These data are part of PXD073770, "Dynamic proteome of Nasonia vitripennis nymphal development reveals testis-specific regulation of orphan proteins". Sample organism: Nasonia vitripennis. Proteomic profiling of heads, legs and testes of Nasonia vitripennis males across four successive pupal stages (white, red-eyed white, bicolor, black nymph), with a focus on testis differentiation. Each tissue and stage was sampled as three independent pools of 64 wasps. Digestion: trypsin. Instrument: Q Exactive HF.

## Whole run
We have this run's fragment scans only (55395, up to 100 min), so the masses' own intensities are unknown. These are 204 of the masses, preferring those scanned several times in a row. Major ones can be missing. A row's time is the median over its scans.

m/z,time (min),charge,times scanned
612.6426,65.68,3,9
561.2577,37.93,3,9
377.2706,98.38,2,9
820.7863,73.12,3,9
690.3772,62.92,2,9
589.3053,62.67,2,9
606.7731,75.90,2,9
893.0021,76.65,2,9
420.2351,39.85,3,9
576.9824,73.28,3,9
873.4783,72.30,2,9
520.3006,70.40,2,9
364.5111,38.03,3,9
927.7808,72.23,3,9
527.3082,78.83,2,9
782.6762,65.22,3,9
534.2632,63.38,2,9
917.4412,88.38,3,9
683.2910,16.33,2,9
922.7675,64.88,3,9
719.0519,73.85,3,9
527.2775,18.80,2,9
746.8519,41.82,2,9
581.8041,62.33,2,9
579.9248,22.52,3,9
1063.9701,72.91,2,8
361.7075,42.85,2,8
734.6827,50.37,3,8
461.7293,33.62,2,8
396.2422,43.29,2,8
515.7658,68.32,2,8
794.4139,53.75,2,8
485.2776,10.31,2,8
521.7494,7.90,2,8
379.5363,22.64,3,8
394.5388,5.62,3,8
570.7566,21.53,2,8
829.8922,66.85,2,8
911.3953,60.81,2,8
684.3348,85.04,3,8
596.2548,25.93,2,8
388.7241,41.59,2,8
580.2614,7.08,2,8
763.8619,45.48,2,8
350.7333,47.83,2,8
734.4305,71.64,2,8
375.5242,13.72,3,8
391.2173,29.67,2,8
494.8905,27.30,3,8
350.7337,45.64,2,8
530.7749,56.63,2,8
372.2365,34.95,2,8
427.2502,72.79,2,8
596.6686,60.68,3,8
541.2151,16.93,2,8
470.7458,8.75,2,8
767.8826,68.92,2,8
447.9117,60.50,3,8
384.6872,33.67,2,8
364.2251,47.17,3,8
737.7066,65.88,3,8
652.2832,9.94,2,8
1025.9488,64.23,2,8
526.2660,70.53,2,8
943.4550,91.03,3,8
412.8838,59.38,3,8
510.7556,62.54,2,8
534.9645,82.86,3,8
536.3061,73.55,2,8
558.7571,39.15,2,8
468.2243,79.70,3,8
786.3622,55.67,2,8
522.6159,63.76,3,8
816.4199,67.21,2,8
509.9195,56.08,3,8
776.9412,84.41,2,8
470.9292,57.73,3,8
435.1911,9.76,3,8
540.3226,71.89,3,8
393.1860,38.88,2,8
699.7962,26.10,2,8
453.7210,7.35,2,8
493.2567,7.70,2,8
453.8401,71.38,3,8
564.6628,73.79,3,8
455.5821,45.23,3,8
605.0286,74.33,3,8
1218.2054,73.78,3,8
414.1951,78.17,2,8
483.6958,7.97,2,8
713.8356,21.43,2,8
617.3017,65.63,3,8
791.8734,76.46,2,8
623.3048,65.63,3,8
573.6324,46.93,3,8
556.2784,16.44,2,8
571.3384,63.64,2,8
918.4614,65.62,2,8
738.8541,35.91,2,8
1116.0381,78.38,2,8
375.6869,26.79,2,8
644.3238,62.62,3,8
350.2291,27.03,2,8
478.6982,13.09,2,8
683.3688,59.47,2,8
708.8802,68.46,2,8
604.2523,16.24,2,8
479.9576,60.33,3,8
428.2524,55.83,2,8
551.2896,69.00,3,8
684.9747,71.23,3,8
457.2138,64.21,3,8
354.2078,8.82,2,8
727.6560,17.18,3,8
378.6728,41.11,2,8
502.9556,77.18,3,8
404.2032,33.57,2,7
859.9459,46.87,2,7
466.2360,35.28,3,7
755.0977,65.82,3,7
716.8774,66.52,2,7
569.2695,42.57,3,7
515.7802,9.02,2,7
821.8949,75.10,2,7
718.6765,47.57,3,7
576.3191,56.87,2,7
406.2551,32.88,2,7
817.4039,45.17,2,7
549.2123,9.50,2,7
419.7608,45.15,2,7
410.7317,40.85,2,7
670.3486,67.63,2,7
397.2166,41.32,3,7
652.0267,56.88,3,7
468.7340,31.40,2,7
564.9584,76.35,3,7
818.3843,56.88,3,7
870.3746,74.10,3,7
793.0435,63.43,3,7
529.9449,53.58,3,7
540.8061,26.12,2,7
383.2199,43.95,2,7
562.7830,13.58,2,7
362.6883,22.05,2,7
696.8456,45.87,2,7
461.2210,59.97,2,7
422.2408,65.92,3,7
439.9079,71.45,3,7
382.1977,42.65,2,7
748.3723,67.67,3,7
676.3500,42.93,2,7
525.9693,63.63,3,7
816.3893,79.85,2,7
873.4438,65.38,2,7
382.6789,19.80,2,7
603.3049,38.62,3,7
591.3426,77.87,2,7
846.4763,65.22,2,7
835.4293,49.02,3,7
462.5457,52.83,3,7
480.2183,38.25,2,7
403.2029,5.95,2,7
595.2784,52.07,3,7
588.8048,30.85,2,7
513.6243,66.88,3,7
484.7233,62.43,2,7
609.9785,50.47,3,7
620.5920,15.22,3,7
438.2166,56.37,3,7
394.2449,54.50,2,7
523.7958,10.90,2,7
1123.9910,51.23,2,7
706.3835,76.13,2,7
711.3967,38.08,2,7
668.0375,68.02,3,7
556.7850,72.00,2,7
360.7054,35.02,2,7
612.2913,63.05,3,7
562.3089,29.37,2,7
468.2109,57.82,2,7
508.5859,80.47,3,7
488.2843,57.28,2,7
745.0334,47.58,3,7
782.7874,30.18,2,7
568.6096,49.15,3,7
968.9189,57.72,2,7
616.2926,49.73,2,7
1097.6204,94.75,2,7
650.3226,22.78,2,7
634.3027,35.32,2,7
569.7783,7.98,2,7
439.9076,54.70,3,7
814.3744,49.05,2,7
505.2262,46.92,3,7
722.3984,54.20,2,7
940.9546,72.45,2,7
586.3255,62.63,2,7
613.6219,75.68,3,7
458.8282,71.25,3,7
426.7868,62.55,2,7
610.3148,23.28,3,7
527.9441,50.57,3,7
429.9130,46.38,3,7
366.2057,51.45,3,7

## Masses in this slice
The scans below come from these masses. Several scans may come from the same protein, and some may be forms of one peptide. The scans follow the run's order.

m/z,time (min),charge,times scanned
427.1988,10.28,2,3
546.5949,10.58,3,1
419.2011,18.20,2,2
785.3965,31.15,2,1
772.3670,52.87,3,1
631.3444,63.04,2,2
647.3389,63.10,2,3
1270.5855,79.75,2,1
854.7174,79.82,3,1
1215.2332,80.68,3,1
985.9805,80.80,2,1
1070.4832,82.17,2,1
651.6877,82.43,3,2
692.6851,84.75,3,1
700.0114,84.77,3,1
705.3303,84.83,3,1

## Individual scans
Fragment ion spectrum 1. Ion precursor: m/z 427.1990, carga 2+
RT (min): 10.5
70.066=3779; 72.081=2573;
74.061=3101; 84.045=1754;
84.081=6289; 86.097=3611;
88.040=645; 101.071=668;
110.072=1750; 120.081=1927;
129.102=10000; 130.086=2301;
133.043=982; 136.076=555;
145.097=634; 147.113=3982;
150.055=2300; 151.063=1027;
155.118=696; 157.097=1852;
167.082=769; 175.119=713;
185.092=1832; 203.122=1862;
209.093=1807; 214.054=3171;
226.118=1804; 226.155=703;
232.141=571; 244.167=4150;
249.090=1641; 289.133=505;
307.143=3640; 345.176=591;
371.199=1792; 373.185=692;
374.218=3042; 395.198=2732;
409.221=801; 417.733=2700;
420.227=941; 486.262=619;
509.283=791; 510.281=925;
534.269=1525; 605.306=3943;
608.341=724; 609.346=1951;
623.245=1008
Sequences that fit:
1. TM[Oxidation]ANIC[Carbamidomethyl]K (0.99)
Protein: Pyruvate kinase (A0A7M7G204)
Explained peaks:
a1 74.061
imm K-NH3 84.081
imm L/I 86.097
y1-H2O 129.102
y1-NH3 130.086
imm C(cam) 133.043
y1 147.113
b2-CH4SO 185.092
b2 249.090
y2-H2O 289.133
y2 307.143
p-CH4SO++ 395.198
y3 420.227
y4 534.269
y5 605.306

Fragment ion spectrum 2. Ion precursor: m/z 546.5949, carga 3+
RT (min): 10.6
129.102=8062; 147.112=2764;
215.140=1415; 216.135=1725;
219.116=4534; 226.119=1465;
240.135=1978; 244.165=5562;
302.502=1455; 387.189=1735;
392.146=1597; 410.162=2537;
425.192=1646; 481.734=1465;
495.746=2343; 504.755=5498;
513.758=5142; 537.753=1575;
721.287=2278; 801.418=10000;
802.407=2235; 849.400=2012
Sequences that fit: no confident match

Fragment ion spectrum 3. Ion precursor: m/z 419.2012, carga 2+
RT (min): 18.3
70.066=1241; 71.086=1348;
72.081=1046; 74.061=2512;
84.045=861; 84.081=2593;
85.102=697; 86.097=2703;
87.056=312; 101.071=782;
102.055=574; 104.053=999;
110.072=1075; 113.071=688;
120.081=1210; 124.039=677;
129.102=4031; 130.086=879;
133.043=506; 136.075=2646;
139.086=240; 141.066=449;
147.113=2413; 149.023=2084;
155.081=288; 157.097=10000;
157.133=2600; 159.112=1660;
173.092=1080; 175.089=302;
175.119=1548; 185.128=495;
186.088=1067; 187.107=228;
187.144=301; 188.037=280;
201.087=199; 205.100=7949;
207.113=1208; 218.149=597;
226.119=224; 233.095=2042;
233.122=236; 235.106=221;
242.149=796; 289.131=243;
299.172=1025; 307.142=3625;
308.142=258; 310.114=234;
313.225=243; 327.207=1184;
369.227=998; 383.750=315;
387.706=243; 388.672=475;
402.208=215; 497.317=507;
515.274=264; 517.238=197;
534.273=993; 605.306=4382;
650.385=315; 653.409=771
Against scan 1, this peptide measures about 16.00 Da lighter. Shared peaks include that scan's y1, y2, y4 and y5. Shifted by that mass: scan 1's b2 to 233.095.
Sequences that fit:
1. TMANIC[Carbamidomethyl]K (0.95)
Protein: Pyruvate kinase (A0A7M7G204)
Explained peaks:
a1 74.061
imm K-NH3 84.081
imm L/I 86.097
imm N 87.056
imm M 104.053
y1-H2O 129.102
y1-NH3 130.086
imm C(cam) 133.043
y1 147.113
a2 205.100
b2 233.095
y2-H2O 289.131
ANI internal 299.172
y2 307.142
y4-NH3 517.238
y4 534.273
y5 605.306

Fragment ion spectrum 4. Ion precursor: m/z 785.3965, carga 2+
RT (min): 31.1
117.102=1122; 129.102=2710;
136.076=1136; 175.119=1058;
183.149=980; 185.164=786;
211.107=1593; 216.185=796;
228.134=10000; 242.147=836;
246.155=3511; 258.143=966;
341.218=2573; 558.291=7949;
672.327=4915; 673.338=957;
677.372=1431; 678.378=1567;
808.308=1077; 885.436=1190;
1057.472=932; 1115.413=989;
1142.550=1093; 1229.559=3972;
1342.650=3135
Sequences that fit:
1. VQLSEQNVNPGQEK (0.90)
Protein: Ribosomal protein S6 kinase (A0A7M7QND0)
Explained peaks:
y1-H2O 129.102
b2-NH3 211.107
b2 228.134
QL internal 242.147
y2-H2O 258.143
b3 341.218
y5 558.291
y6 672.327
y8 885.436
y10 1142.550
y11 1229.559
y12 1342.650

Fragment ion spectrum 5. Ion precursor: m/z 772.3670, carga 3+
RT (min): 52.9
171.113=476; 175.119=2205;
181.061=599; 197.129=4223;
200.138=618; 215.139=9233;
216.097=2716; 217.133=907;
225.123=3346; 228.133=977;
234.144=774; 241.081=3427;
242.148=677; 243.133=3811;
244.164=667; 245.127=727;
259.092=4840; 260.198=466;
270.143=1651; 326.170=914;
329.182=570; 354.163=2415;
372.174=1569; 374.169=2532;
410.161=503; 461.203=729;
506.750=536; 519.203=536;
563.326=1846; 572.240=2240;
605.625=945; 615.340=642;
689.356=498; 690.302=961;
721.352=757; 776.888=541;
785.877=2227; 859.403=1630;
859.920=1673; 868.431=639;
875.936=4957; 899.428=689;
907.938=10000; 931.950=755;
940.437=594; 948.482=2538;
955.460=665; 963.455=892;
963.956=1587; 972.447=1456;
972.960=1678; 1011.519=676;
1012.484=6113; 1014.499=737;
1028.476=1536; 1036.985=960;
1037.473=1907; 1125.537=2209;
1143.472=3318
Sequences that fit:
1. EIEEPFESTQIGSSAM[Oxidation]PYKR (0.99)
Protein: Adenylosuccinate lyase (100124133, A0A7M7LMV5)
Explained peaks:
IG internal 171.113
y1 175.119
a2 215.139
PF-CO internal 217.133
b2-H2O 225.123
EE-H2O internal 241.081
QI internal 242.148
b2 243.133
PF internal 245.127
EE internal 259.092
b3-H2O 354.163
b3 372.174
EPF internal 374.169
PFES internal 461.203
y9++ 506.750
y4 563.326
y13-CH4SO++ 689.356
PFESTQ internal 690.302
y13++ 721.352
y14++ 785.877
y15++ 859.403
y7 868.431
y16-CH4SO++ 875.936
y16-NH3++ 899.428
y16++ 907.938
y9-CH4SO 948.482
y8 955.460
y17-H2O++ 963.455
y17-NH3++ 963.956
y17++ 972.447
y9 1012.484
y18-NH3++ 1028.476
y18++ 1036.985

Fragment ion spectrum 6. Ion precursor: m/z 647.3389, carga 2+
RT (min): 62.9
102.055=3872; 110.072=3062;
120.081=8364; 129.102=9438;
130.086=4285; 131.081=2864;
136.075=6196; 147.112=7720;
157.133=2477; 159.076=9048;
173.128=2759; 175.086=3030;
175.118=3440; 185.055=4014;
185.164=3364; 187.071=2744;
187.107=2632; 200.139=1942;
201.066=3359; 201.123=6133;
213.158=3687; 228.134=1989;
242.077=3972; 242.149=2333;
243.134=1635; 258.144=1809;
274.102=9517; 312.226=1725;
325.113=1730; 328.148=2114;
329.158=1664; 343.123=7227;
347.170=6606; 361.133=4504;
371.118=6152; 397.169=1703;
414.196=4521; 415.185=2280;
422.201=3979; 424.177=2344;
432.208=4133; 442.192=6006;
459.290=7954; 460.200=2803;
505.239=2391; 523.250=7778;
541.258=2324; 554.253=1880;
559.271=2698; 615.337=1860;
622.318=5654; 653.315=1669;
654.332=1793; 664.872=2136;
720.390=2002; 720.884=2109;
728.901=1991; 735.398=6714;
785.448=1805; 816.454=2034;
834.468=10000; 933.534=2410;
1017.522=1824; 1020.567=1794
Sequences that fit:
1. TGDSVVIVTGW[Dioxidation]K (0.90)
Protein: Pyruvate kinase (A0A7M7G204)
Explained peaks:
y1-H2O 129.102
y1-NH3 130.086
a2 131.081
y1 147.112
b2 159.076
VT-CO internal 173.128
VI-CO internal 185.164
SV internal 187.107
VT internal 201.123
VI internal 213.158
VTG internal 258.144
b3 274.102
VVI internal 312.226
b4-H2O 343.123
y2-H2O 347.170
b4 361.133
y3 422.201
a5 432.208
b5-H2O 442.192
b5 460.200
y4-H2O 505.239
y4 523.250
b6-H2O 541.258
b6 559.271
y5 622.318
y6 735.398
y7-H2O 816.454
y7 834.468
y8 933.534
y9 1020.567

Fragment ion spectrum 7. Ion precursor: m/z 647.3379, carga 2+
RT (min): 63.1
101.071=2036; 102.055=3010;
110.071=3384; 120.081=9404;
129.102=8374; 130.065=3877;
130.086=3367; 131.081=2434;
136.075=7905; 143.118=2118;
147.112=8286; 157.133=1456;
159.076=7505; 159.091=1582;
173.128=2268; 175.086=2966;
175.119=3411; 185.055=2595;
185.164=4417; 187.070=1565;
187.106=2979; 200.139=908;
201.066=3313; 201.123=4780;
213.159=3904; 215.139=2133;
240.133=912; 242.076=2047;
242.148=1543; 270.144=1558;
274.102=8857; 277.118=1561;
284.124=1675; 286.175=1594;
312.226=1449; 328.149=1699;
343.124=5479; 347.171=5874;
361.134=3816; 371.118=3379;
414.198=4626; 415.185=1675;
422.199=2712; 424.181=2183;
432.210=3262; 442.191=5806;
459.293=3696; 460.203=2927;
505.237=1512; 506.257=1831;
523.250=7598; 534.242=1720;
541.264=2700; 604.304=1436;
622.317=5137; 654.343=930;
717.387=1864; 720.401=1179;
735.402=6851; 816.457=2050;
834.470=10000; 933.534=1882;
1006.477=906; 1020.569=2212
Same precursor as scan 6 and at about the same time. Shared peaks include that scan's y1, y3, y4, y5, y6, y7, y8 and y9.
Sequences that fit:
1. TGDSVVIVTGW[Dioxidation]K (0.90)
Protein: Pyruvate kinase (A0A7M7G204)
Explained peaks:
y1-H2O 129.102
y1-NH3 130.086
a2 131.081
y1 147.112
b2 159.076
imm W 159.091
VT-CO internal 173.128
VI-CO internal 185.164
SV internal 187.106
VT internal 201.123
VI internal 213.159
b3 274.102
SVV internal 286.175
VVI internal 312.226
b4-H2O 343.124
y2-H2O 347.171
b4 361.134
y3 422.199
a5 432.210
b5-H2O 442.191
b5 460.203
y4-H2O 505.237
y4 523.250
b6-H2O 541.264
y5-H2O 604.304
y5 622.317
b7-H2O 654.343
y6-H2O 717.387
y6 735.402
y7-H2O 816.457
y7 834.470
y8 933.534
y9 1020.569

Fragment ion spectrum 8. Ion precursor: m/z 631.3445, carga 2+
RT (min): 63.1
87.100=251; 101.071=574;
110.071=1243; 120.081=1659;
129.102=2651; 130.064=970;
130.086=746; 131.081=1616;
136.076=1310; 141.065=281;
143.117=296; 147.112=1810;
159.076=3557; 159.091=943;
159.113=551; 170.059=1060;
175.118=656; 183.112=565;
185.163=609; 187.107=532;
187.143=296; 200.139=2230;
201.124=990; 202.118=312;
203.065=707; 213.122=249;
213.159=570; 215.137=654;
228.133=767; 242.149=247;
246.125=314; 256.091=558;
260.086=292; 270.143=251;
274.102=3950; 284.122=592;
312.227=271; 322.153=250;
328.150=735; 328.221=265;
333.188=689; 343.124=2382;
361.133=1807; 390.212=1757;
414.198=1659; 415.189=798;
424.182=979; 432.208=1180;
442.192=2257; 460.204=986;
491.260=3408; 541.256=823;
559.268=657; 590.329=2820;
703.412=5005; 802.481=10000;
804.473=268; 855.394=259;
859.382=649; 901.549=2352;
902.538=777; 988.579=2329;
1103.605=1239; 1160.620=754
Relative to scan 7, this peptide measures about 31.99 Da lighter. The peaks in common include scan 7's b2, b3, b4, b5 and y1. Shifted by that mass: scan 7's y3 to 390.212, y4 to 491.260, y5 to 590.329, y6 to 703.412, y7 to 802.481.
Sequences that fit:
1. TGDSVVIVTGWK (0.99)
Protein: Pyruvate kinase (A0A7M7G204)
Explained peaks:
y1-H2O 129.102
y1-NH3 130.086
a2 131.081
b2-H2O 141.065
y1 147.112
b2 159.076
imm W 159.091
SV-CO internal 159.113
VT-H2O internal 183.112
VI-CO internal 185.163
SV internal 187.107
VT internal 201.124
DS internal 203.065
VI internal 213.159
b3-H2O 256.091
GDS internal 260.086
b3 274.102
VVI internal 312.227
y2 333.188
b4-H2O 343.124
b4 361.133
y3 390.212
a5 432.208
b5-H2O 442.192
b5 460.204
y4 491.260
b6-H2O 541.256
b6 559.268
y5 590.329
y6 703.412
y7 802.481
y8 901.549
y9 988.579
y10 1103.605
y11 1160.620

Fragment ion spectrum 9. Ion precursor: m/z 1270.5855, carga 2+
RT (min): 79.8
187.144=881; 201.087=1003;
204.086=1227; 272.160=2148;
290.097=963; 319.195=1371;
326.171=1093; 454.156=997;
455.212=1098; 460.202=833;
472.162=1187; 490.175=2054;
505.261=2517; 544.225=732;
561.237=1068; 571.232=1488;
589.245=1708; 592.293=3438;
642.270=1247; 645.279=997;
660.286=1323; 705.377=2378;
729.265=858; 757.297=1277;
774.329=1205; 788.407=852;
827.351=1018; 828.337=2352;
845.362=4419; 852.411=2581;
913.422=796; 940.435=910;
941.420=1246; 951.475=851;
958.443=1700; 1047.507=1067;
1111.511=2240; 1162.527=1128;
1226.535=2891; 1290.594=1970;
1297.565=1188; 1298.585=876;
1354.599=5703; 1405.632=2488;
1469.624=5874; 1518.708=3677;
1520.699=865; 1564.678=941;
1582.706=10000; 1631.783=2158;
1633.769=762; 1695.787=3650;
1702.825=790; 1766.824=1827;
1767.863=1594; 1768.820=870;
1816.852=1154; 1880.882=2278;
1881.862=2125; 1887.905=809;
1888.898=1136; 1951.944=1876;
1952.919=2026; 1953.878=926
Sequences that fit:
1. AESSDVANAILDGADC[Carbamidomethyl]VM[Oxidation]LSGETAK (0.90)
Protein: Pyruvate kinase (A0A7M7G204)
Explained peaks:
b2 201.087
SSD internal 290.097
y3 319.195
b5-H2O 472.162
b5 490.175
y5 505.261
b6-H2O 571.232
b6 589.245
y6 592.293
b7-H2O 642.270
b7 660.286
y7 705.377
b8-NH3 757.297
b8 774.329
b9-H2O 827.351
b9-NH3 828.337
b9 845.362
y8 852.411
b10-H2O 940.435
b10-NH3 941.420
y9 951.475
b10 958.443
y10-CH4SO 1047.507
y10 1111.511
y11 1226.535
y13-CH4SO 1290.594
y12 1297.565
y13 1354.599
y14-CH4SO 1405.632
y14 1469.624
y15-CH4SO 1518.708
y15-H2O 1564.678
y15 1582.706
y16-CH4SO 1631.783
y16 1695.787
y17-CH4SO 1702.825
y17 1766.824
y18 1880.882
y19-CH4SO 1887.905
y19-CH4SO iso1 1888.898

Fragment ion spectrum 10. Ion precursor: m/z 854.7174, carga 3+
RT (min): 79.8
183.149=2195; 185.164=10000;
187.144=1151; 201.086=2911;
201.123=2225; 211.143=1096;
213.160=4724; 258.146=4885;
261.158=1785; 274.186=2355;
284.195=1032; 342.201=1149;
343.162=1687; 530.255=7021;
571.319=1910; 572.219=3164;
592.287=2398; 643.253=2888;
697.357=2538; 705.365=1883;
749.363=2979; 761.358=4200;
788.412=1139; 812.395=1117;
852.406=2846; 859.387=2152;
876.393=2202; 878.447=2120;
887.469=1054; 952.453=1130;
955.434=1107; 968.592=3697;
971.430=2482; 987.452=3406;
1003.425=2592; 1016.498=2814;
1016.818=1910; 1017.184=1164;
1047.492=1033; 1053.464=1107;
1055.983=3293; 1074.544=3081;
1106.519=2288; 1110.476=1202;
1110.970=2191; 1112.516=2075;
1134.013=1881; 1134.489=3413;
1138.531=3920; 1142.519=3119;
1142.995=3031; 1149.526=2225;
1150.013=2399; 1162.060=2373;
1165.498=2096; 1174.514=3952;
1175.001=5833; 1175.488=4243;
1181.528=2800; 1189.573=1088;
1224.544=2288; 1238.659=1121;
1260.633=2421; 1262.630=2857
Sequences that fit:
1. AESSDVANAILDGADC[Carbamidomethyl]VM[Oxidation]LSGETAK + a sodium ion in place of a proton (+21.982 Da) (site open) (0.40)
2. something unlisted (0.60)
Protein: Pyruvate kinase (A0A7M7G204), if the peptide is right
Explained peaks:
b2 201.086
y2-NH3 201.123
y6 592.287
y7 705.365
y8-CH4SO 788.412
y8 852.406
y16++ 859.387
y19++ 987.452
y23-CH4SO++ 1149.526
y23++ 1181.528

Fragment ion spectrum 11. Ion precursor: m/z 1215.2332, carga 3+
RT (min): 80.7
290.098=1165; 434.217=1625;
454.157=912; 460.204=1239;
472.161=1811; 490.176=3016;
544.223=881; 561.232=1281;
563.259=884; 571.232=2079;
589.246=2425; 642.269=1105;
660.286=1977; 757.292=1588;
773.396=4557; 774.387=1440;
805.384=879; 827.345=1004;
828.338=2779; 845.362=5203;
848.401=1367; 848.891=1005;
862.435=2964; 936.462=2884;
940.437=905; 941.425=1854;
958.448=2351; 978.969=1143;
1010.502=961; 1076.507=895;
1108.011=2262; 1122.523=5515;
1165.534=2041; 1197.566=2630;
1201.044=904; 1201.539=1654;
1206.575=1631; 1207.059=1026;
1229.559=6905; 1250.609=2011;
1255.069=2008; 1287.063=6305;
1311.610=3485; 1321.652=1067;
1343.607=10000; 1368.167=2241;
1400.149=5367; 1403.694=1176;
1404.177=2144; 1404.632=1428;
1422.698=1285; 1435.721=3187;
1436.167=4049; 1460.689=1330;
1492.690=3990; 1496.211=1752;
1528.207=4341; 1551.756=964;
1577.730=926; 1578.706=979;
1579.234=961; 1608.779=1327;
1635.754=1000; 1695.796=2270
Compared with scan 9, this peptide measures about 1103.52 Da heavier. Shared peaks include scan 9's b5, b6, b7, b9 and b10. Moved by the same mass: that scan's y3 to 1422.698 (y12 here), y5 to 1608.779 (y14 here), y6 to 1695.796 (y15 here).
Sequences that fit:
1. AESSDVANAILDGADC[Carbamidomethyl]VM[Oxidation]LSGETAKGEYPLEC[Carbamidomethyl]VR (0.90)
Protein: Pyruvate kinase (A0A7M7G204)
Explained peaks:
SSD internal 290.098
y3 434.217
b5-H2O 472.161
b5 490.176
y4 563.259
b6-H2O 571.232
b6 589.246
b7-H2O 642.269
b7 660.286
b8-NH3 757.292
y6 773.396
b9-H2O 827.345
b9-NH3 828.338
b9 845.362
y15++ 848.401
y7 936.462
b10-H2O 940.437
b10-NH3 941.425
b10 958.448
y19++ 1108.011
y9 1122.523
y20++ 1165.534
y21++ 1201.044
y21++ iso1 1201.539
y22++ 1229.559
y10 1250.609
y23-CH4SO++ 1255.069
y23++ 1287.063
y24-CH4SO++ 1311.610
y11 1321.652
y24++ 1343.607
y25++ 1400.149
y12 1422.698
y27-CH4SO++ 1460.689
y27++ 1492.690
y28-CH4SO++ 1496.211
y28++ 1528.207
y13 1551.756
y29++ 1577.730
y14 1608.779
y15 1695.796

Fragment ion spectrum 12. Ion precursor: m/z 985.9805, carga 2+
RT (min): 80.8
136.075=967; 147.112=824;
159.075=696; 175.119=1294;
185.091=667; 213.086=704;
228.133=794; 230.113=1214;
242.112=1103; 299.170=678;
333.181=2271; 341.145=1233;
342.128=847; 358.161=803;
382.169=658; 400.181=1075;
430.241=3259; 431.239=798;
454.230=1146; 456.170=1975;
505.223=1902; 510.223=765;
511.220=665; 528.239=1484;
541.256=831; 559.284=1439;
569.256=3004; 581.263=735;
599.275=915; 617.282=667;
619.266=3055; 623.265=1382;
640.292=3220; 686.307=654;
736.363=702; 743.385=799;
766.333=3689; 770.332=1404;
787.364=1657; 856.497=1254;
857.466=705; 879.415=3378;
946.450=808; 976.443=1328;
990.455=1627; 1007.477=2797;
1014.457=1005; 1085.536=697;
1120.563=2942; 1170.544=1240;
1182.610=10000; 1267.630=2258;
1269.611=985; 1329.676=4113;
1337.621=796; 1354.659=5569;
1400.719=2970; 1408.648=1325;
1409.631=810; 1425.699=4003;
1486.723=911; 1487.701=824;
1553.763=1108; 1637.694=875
Sequences that fit:
1. GTTGTQASFLQLFNGDGEK (0.99)
Protein: Adenylosuccinate lyase (100124133, A0A7M7LMV5)
Explained peaks:
y1 147.112
b2 159.075
TQ internal 230.113
b3-H2O 242.112
y3 333.181
b5-H2O 400.181
y5 505.223
b6-H2O 528.239
b7-H2O 599.275
b7 617.282
y6 619.266
b8-H2O 686.307
y7 766.333
y8 879.415
b10-H2O 946.450
y9-NH3 990.455
y9 1007.477
y10 1120.563
y11 1267.630
y12-NH3 1337.621
y12 1354.659
y13 1425.699
y14 1553.763
Further peaks fit a co-eluting peptide: DPENLAFPNDLAIEPASR [z=2] - y1 175.119, b2 213.086, b3 342.128, y4 430.241, b4 456.170, y5 559.284, b5 569.256, b6 640.292, b7 787.364, y11 1182.610, y12 1329.676, y13 1400.719

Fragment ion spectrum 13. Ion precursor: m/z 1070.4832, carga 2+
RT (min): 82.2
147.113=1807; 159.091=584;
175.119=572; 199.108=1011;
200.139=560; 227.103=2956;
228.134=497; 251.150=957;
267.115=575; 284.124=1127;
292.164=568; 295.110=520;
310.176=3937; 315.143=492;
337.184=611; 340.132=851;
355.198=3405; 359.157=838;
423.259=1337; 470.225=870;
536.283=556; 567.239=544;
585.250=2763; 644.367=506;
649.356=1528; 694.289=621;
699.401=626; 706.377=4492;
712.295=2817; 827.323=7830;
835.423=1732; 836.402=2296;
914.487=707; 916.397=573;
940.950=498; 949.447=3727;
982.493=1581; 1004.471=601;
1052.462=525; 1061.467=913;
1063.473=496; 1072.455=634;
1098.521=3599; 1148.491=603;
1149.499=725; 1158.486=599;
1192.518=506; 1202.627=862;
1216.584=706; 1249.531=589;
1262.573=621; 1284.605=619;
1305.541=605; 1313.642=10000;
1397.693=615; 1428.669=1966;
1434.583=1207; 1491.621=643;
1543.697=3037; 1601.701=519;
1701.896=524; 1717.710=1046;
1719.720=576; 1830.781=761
Sequences that fit: unidentified

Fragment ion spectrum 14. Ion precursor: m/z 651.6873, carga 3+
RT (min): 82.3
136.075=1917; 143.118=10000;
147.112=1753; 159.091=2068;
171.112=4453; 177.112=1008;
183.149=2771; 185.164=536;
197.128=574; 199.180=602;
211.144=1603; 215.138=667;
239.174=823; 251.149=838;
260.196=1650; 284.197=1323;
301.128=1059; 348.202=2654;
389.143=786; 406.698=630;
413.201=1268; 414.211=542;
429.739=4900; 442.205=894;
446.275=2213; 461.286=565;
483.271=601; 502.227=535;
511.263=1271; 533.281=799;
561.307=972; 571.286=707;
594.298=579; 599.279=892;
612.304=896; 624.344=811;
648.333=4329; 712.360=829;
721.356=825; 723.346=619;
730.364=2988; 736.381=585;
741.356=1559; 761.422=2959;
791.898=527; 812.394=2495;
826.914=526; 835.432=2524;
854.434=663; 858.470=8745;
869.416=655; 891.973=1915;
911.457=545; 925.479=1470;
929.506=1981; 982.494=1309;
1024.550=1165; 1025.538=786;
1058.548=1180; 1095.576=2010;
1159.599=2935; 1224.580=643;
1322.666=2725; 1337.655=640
Sequences that fit:
1. GILPLHYTEAPLSDWLK (0.99)
Protein: Pyruvate kinase (A0A7M7G204)
Explained peaks:
imm Y 136.075
a2 143.118
y1 147.112
imm W 159.091
b2 171.112
LP-CO internal 183.149
LP internal 211.144
LH internal 251.149
y2 260.196
b3 284.197
HY internal 301.128
PLH internal 348.202
SDW internal 389.143
PLSD internal 413.201
LHY internal 414.211
y7++ 429.739
y3 446.275
LPLH internal 461.286
LSDW internal 502.227
PLHY internal 511.263
y4 561.307
PLSDW internal 599.279
y5 648.333
PLSDWL internal 712.360
y12-H2O++ 721.356
y12++ 730.364
PLHYTE internal 741.356
y6 761.422
y14-NH3++ 826.914
y14++ 835.432
y7 858.470
y15++ 891.973
y8 929.506
b9 1024.550
y9 1058.548
b10 1095.576
y10 1159.599
y11 1322.666

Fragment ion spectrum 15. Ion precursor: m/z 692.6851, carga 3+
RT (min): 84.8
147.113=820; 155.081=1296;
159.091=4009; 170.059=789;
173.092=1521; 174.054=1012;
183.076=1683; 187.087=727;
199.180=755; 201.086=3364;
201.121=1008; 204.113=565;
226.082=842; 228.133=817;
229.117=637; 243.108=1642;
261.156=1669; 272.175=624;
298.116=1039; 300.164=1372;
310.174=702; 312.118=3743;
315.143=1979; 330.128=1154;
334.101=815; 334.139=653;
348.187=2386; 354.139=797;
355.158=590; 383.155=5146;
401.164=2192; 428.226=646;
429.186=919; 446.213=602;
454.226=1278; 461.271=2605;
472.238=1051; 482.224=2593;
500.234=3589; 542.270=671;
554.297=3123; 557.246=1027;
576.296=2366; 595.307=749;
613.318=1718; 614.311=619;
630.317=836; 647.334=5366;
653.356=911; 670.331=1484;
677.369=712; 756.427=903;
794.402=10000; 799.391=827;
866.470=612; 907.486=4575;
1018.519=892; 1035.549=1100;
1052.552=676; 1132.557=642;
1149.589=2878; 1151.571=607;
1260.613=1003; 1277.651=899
Sequences that fit:
1. EAEAVIWQNQLFADLSNK (0.99)
Protein: Pyruvate kinase (A0A7M7G204)
Explained peaks:
y1 147.113
imm W 159.091
a2 173.092
b2-H2O 183.076
b2 201.086
LS internal 201.121
DL internal 229.117
QN internal 243.108
y2 261.156
b3-H2O 312.118
WQ internal 315.143
b3 330.128
FAD internal 334.139
y3 348.187
b4-H2O 383.155
b4 401.164
IWQ internal 428.226
WQN internal 429.186
y4 461.271
a5 472.238
b5-H2O 482.224
b5 500.234
IWQN internal 542.270
WQNQ internal 557.246
y5 576.296
b6-H2O 595.307
b6 613.318
y6 647.334
y7 794.402
b7 799.391
y8 907.486
y9-NH3 1018.519
y9 1035.549
y10-NH3 1132.557
y10 1149.589
y11-NH3 1260.613
y11 1277.651

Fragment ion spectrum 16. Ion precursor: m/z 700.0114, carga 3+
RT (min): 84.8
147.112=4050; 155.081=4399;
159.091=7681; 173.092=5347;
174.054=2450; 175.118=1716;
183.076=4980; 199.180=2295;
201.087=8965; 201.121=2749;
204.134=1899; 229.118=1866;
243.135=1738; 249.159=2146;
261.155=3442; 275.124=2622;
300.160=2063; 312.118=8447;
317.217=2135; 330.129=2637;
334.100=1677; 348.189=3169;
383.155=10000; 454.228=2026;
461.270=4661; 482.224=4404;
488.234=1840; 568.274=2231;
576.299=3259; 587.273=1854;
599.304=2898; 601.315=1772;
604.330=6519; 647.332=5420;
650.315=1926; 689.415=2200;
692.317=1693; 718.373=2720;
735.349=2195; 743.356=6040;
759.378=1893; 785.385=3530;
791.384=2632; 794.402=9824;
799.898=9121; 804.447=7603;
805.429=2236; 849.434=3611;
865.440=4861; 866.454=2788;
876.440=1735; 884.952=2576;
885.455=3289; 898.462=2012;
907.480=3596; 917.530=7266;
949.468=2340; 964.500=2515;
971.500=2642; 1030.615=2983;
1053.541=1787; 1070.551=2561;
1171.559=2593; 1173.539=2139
Sequences that fit: none found

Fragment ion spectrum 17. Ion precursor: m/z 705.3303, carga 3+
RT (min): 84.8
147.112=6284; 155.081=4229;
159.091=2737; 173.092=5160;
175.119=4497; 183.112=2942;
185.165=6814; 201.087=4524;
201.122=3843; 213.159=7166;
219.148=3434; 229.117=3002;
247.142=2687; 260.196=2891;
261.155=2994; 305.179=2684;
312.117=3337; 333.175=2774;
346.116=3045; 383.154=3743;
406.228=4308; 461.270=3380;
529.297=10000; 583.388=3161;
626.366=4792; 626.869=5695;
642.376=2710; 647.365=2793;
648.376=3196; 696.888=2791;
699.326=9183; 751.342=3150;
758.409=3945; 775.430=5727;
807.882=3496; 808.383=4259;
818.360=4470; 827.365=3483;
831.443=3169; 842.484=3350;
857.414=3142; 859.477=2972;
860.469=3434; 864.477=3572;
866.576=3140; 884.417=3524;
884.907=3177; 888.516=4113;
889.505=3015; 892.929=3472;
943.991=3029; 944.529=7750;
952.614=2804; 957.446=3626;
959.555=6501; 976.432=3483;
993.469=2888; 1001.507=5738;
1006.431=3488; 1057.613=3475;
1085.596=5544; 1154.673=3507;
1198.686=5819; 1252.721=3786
Sequences that fit:
1. EAEAVIWQNQLFADLSNK with a calcium ion in place of two protons (+37.947 Da); the site is not settled (0.40)
2. something unlisted (0.60)
Protein: Pyruvate kinase (A0A7M7G204), if the peptide is right
Explained peaks:
y1 147.112
imm W 159.091
a2 173.092
b2 201.087
y2 261.155
b3-H2O 312.117
b4-H2O 383.154
y4 461.270
p-H2O+++ 699.326
y12++ 751.342
y13++ 807.882
y13++ iso1 808.383
y14++ 857.414
y15-NH3++ 884.417
y15++ 892.929
y16++ 957.446

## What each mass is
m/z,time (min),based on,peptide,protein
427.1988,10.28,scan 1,TM[Oxidation]ANIC[Carbamidomethyl]K,Pyruvate kinase (A0A7M7G204)
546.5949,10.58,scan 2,not assigned,-
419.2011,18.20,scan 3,TMANIC[Carbamidomethyl]K,Pyruvate kinase (A0A7M7G204)
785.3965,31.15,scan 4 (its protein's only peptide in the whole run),VQLSEQNVNPGQEK,Ribosomal protein S6 kinase (A0A7M7QND0) (rests on one peptide)
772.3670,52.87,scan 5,EIEEPFESTQIGSSAM[Oxidation]PYKR,Adenylosuccinate lyase (A0A7M7LMV5)
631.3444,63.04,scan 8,TGDSVVIVTGWK,Pyruvate kinase (A0A7M7G204)
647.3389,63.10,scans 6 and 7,TGDSVVIVTGW[Dioxidation]K,Pyruvate kinase (A0A7M7G204)
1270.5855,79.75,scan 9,AESSDVANAILDGADC[Carbamidomethyl]VM[Oxidation]LSGETAK,Pyruvate kinase (A0A7M7G204)
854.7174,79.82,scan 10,"AESSDVANAILDGADC[Carbamidomethyl]VM[Oxidation]LSGETAK and a sodium ion in place of a proton (+21.982 Da), position not fixed by the fragments (only a guess)","Pyruvate kinase (A0A7M7G204), if the peptide is right"
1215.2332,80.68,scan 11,AESSDVANAILDGADC[Carbamidomethyl]VM[Oxidation]LSGETAKGEYPLEC[Carbamidomethyl]VR,Pyruvate kinase (A0A7M7G204)
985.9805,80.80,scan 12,GTTGTQASFLQLFNGDGEK,Adenylosuccinate lyase (A0A7M7LMV5)
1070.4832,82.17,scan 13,not assigned,-
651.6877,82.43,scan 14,GILPLHYTEAPLSDWLK,Pyruvate kinase (A0A7M7G204)
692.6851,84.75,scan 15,EAEAVIWQNQLFADLSNK,Pyruvate kinase (A0A7M7G204)
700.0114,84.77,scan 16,not assigned,-
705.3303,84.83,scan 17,"EAEAVIWQNQLFADLSNK, carrying a calcium ion in place of two protons (+37.947 Da) at an undetermined site (only a guess)","Pyruvate kinase (A0A7M7G204), if the peptide is right"

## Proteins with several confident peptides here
- Scans 1, 3, 6, 7, 8, 9, 11, 14 and 15: 6 peptides of Pyruvate kinase (A0A7M7G204). These scans cover residues 391-449, 516-532 and 553-564 of its 579 residues. Scans 10 and 17 may belong here too.
- Scans 5 and 12: 2 peptides of Adenylosuccinate lyase (100124133, A0A7M7LMV5). These scans cover residues 197-215 and 274-293 of its 481 residues.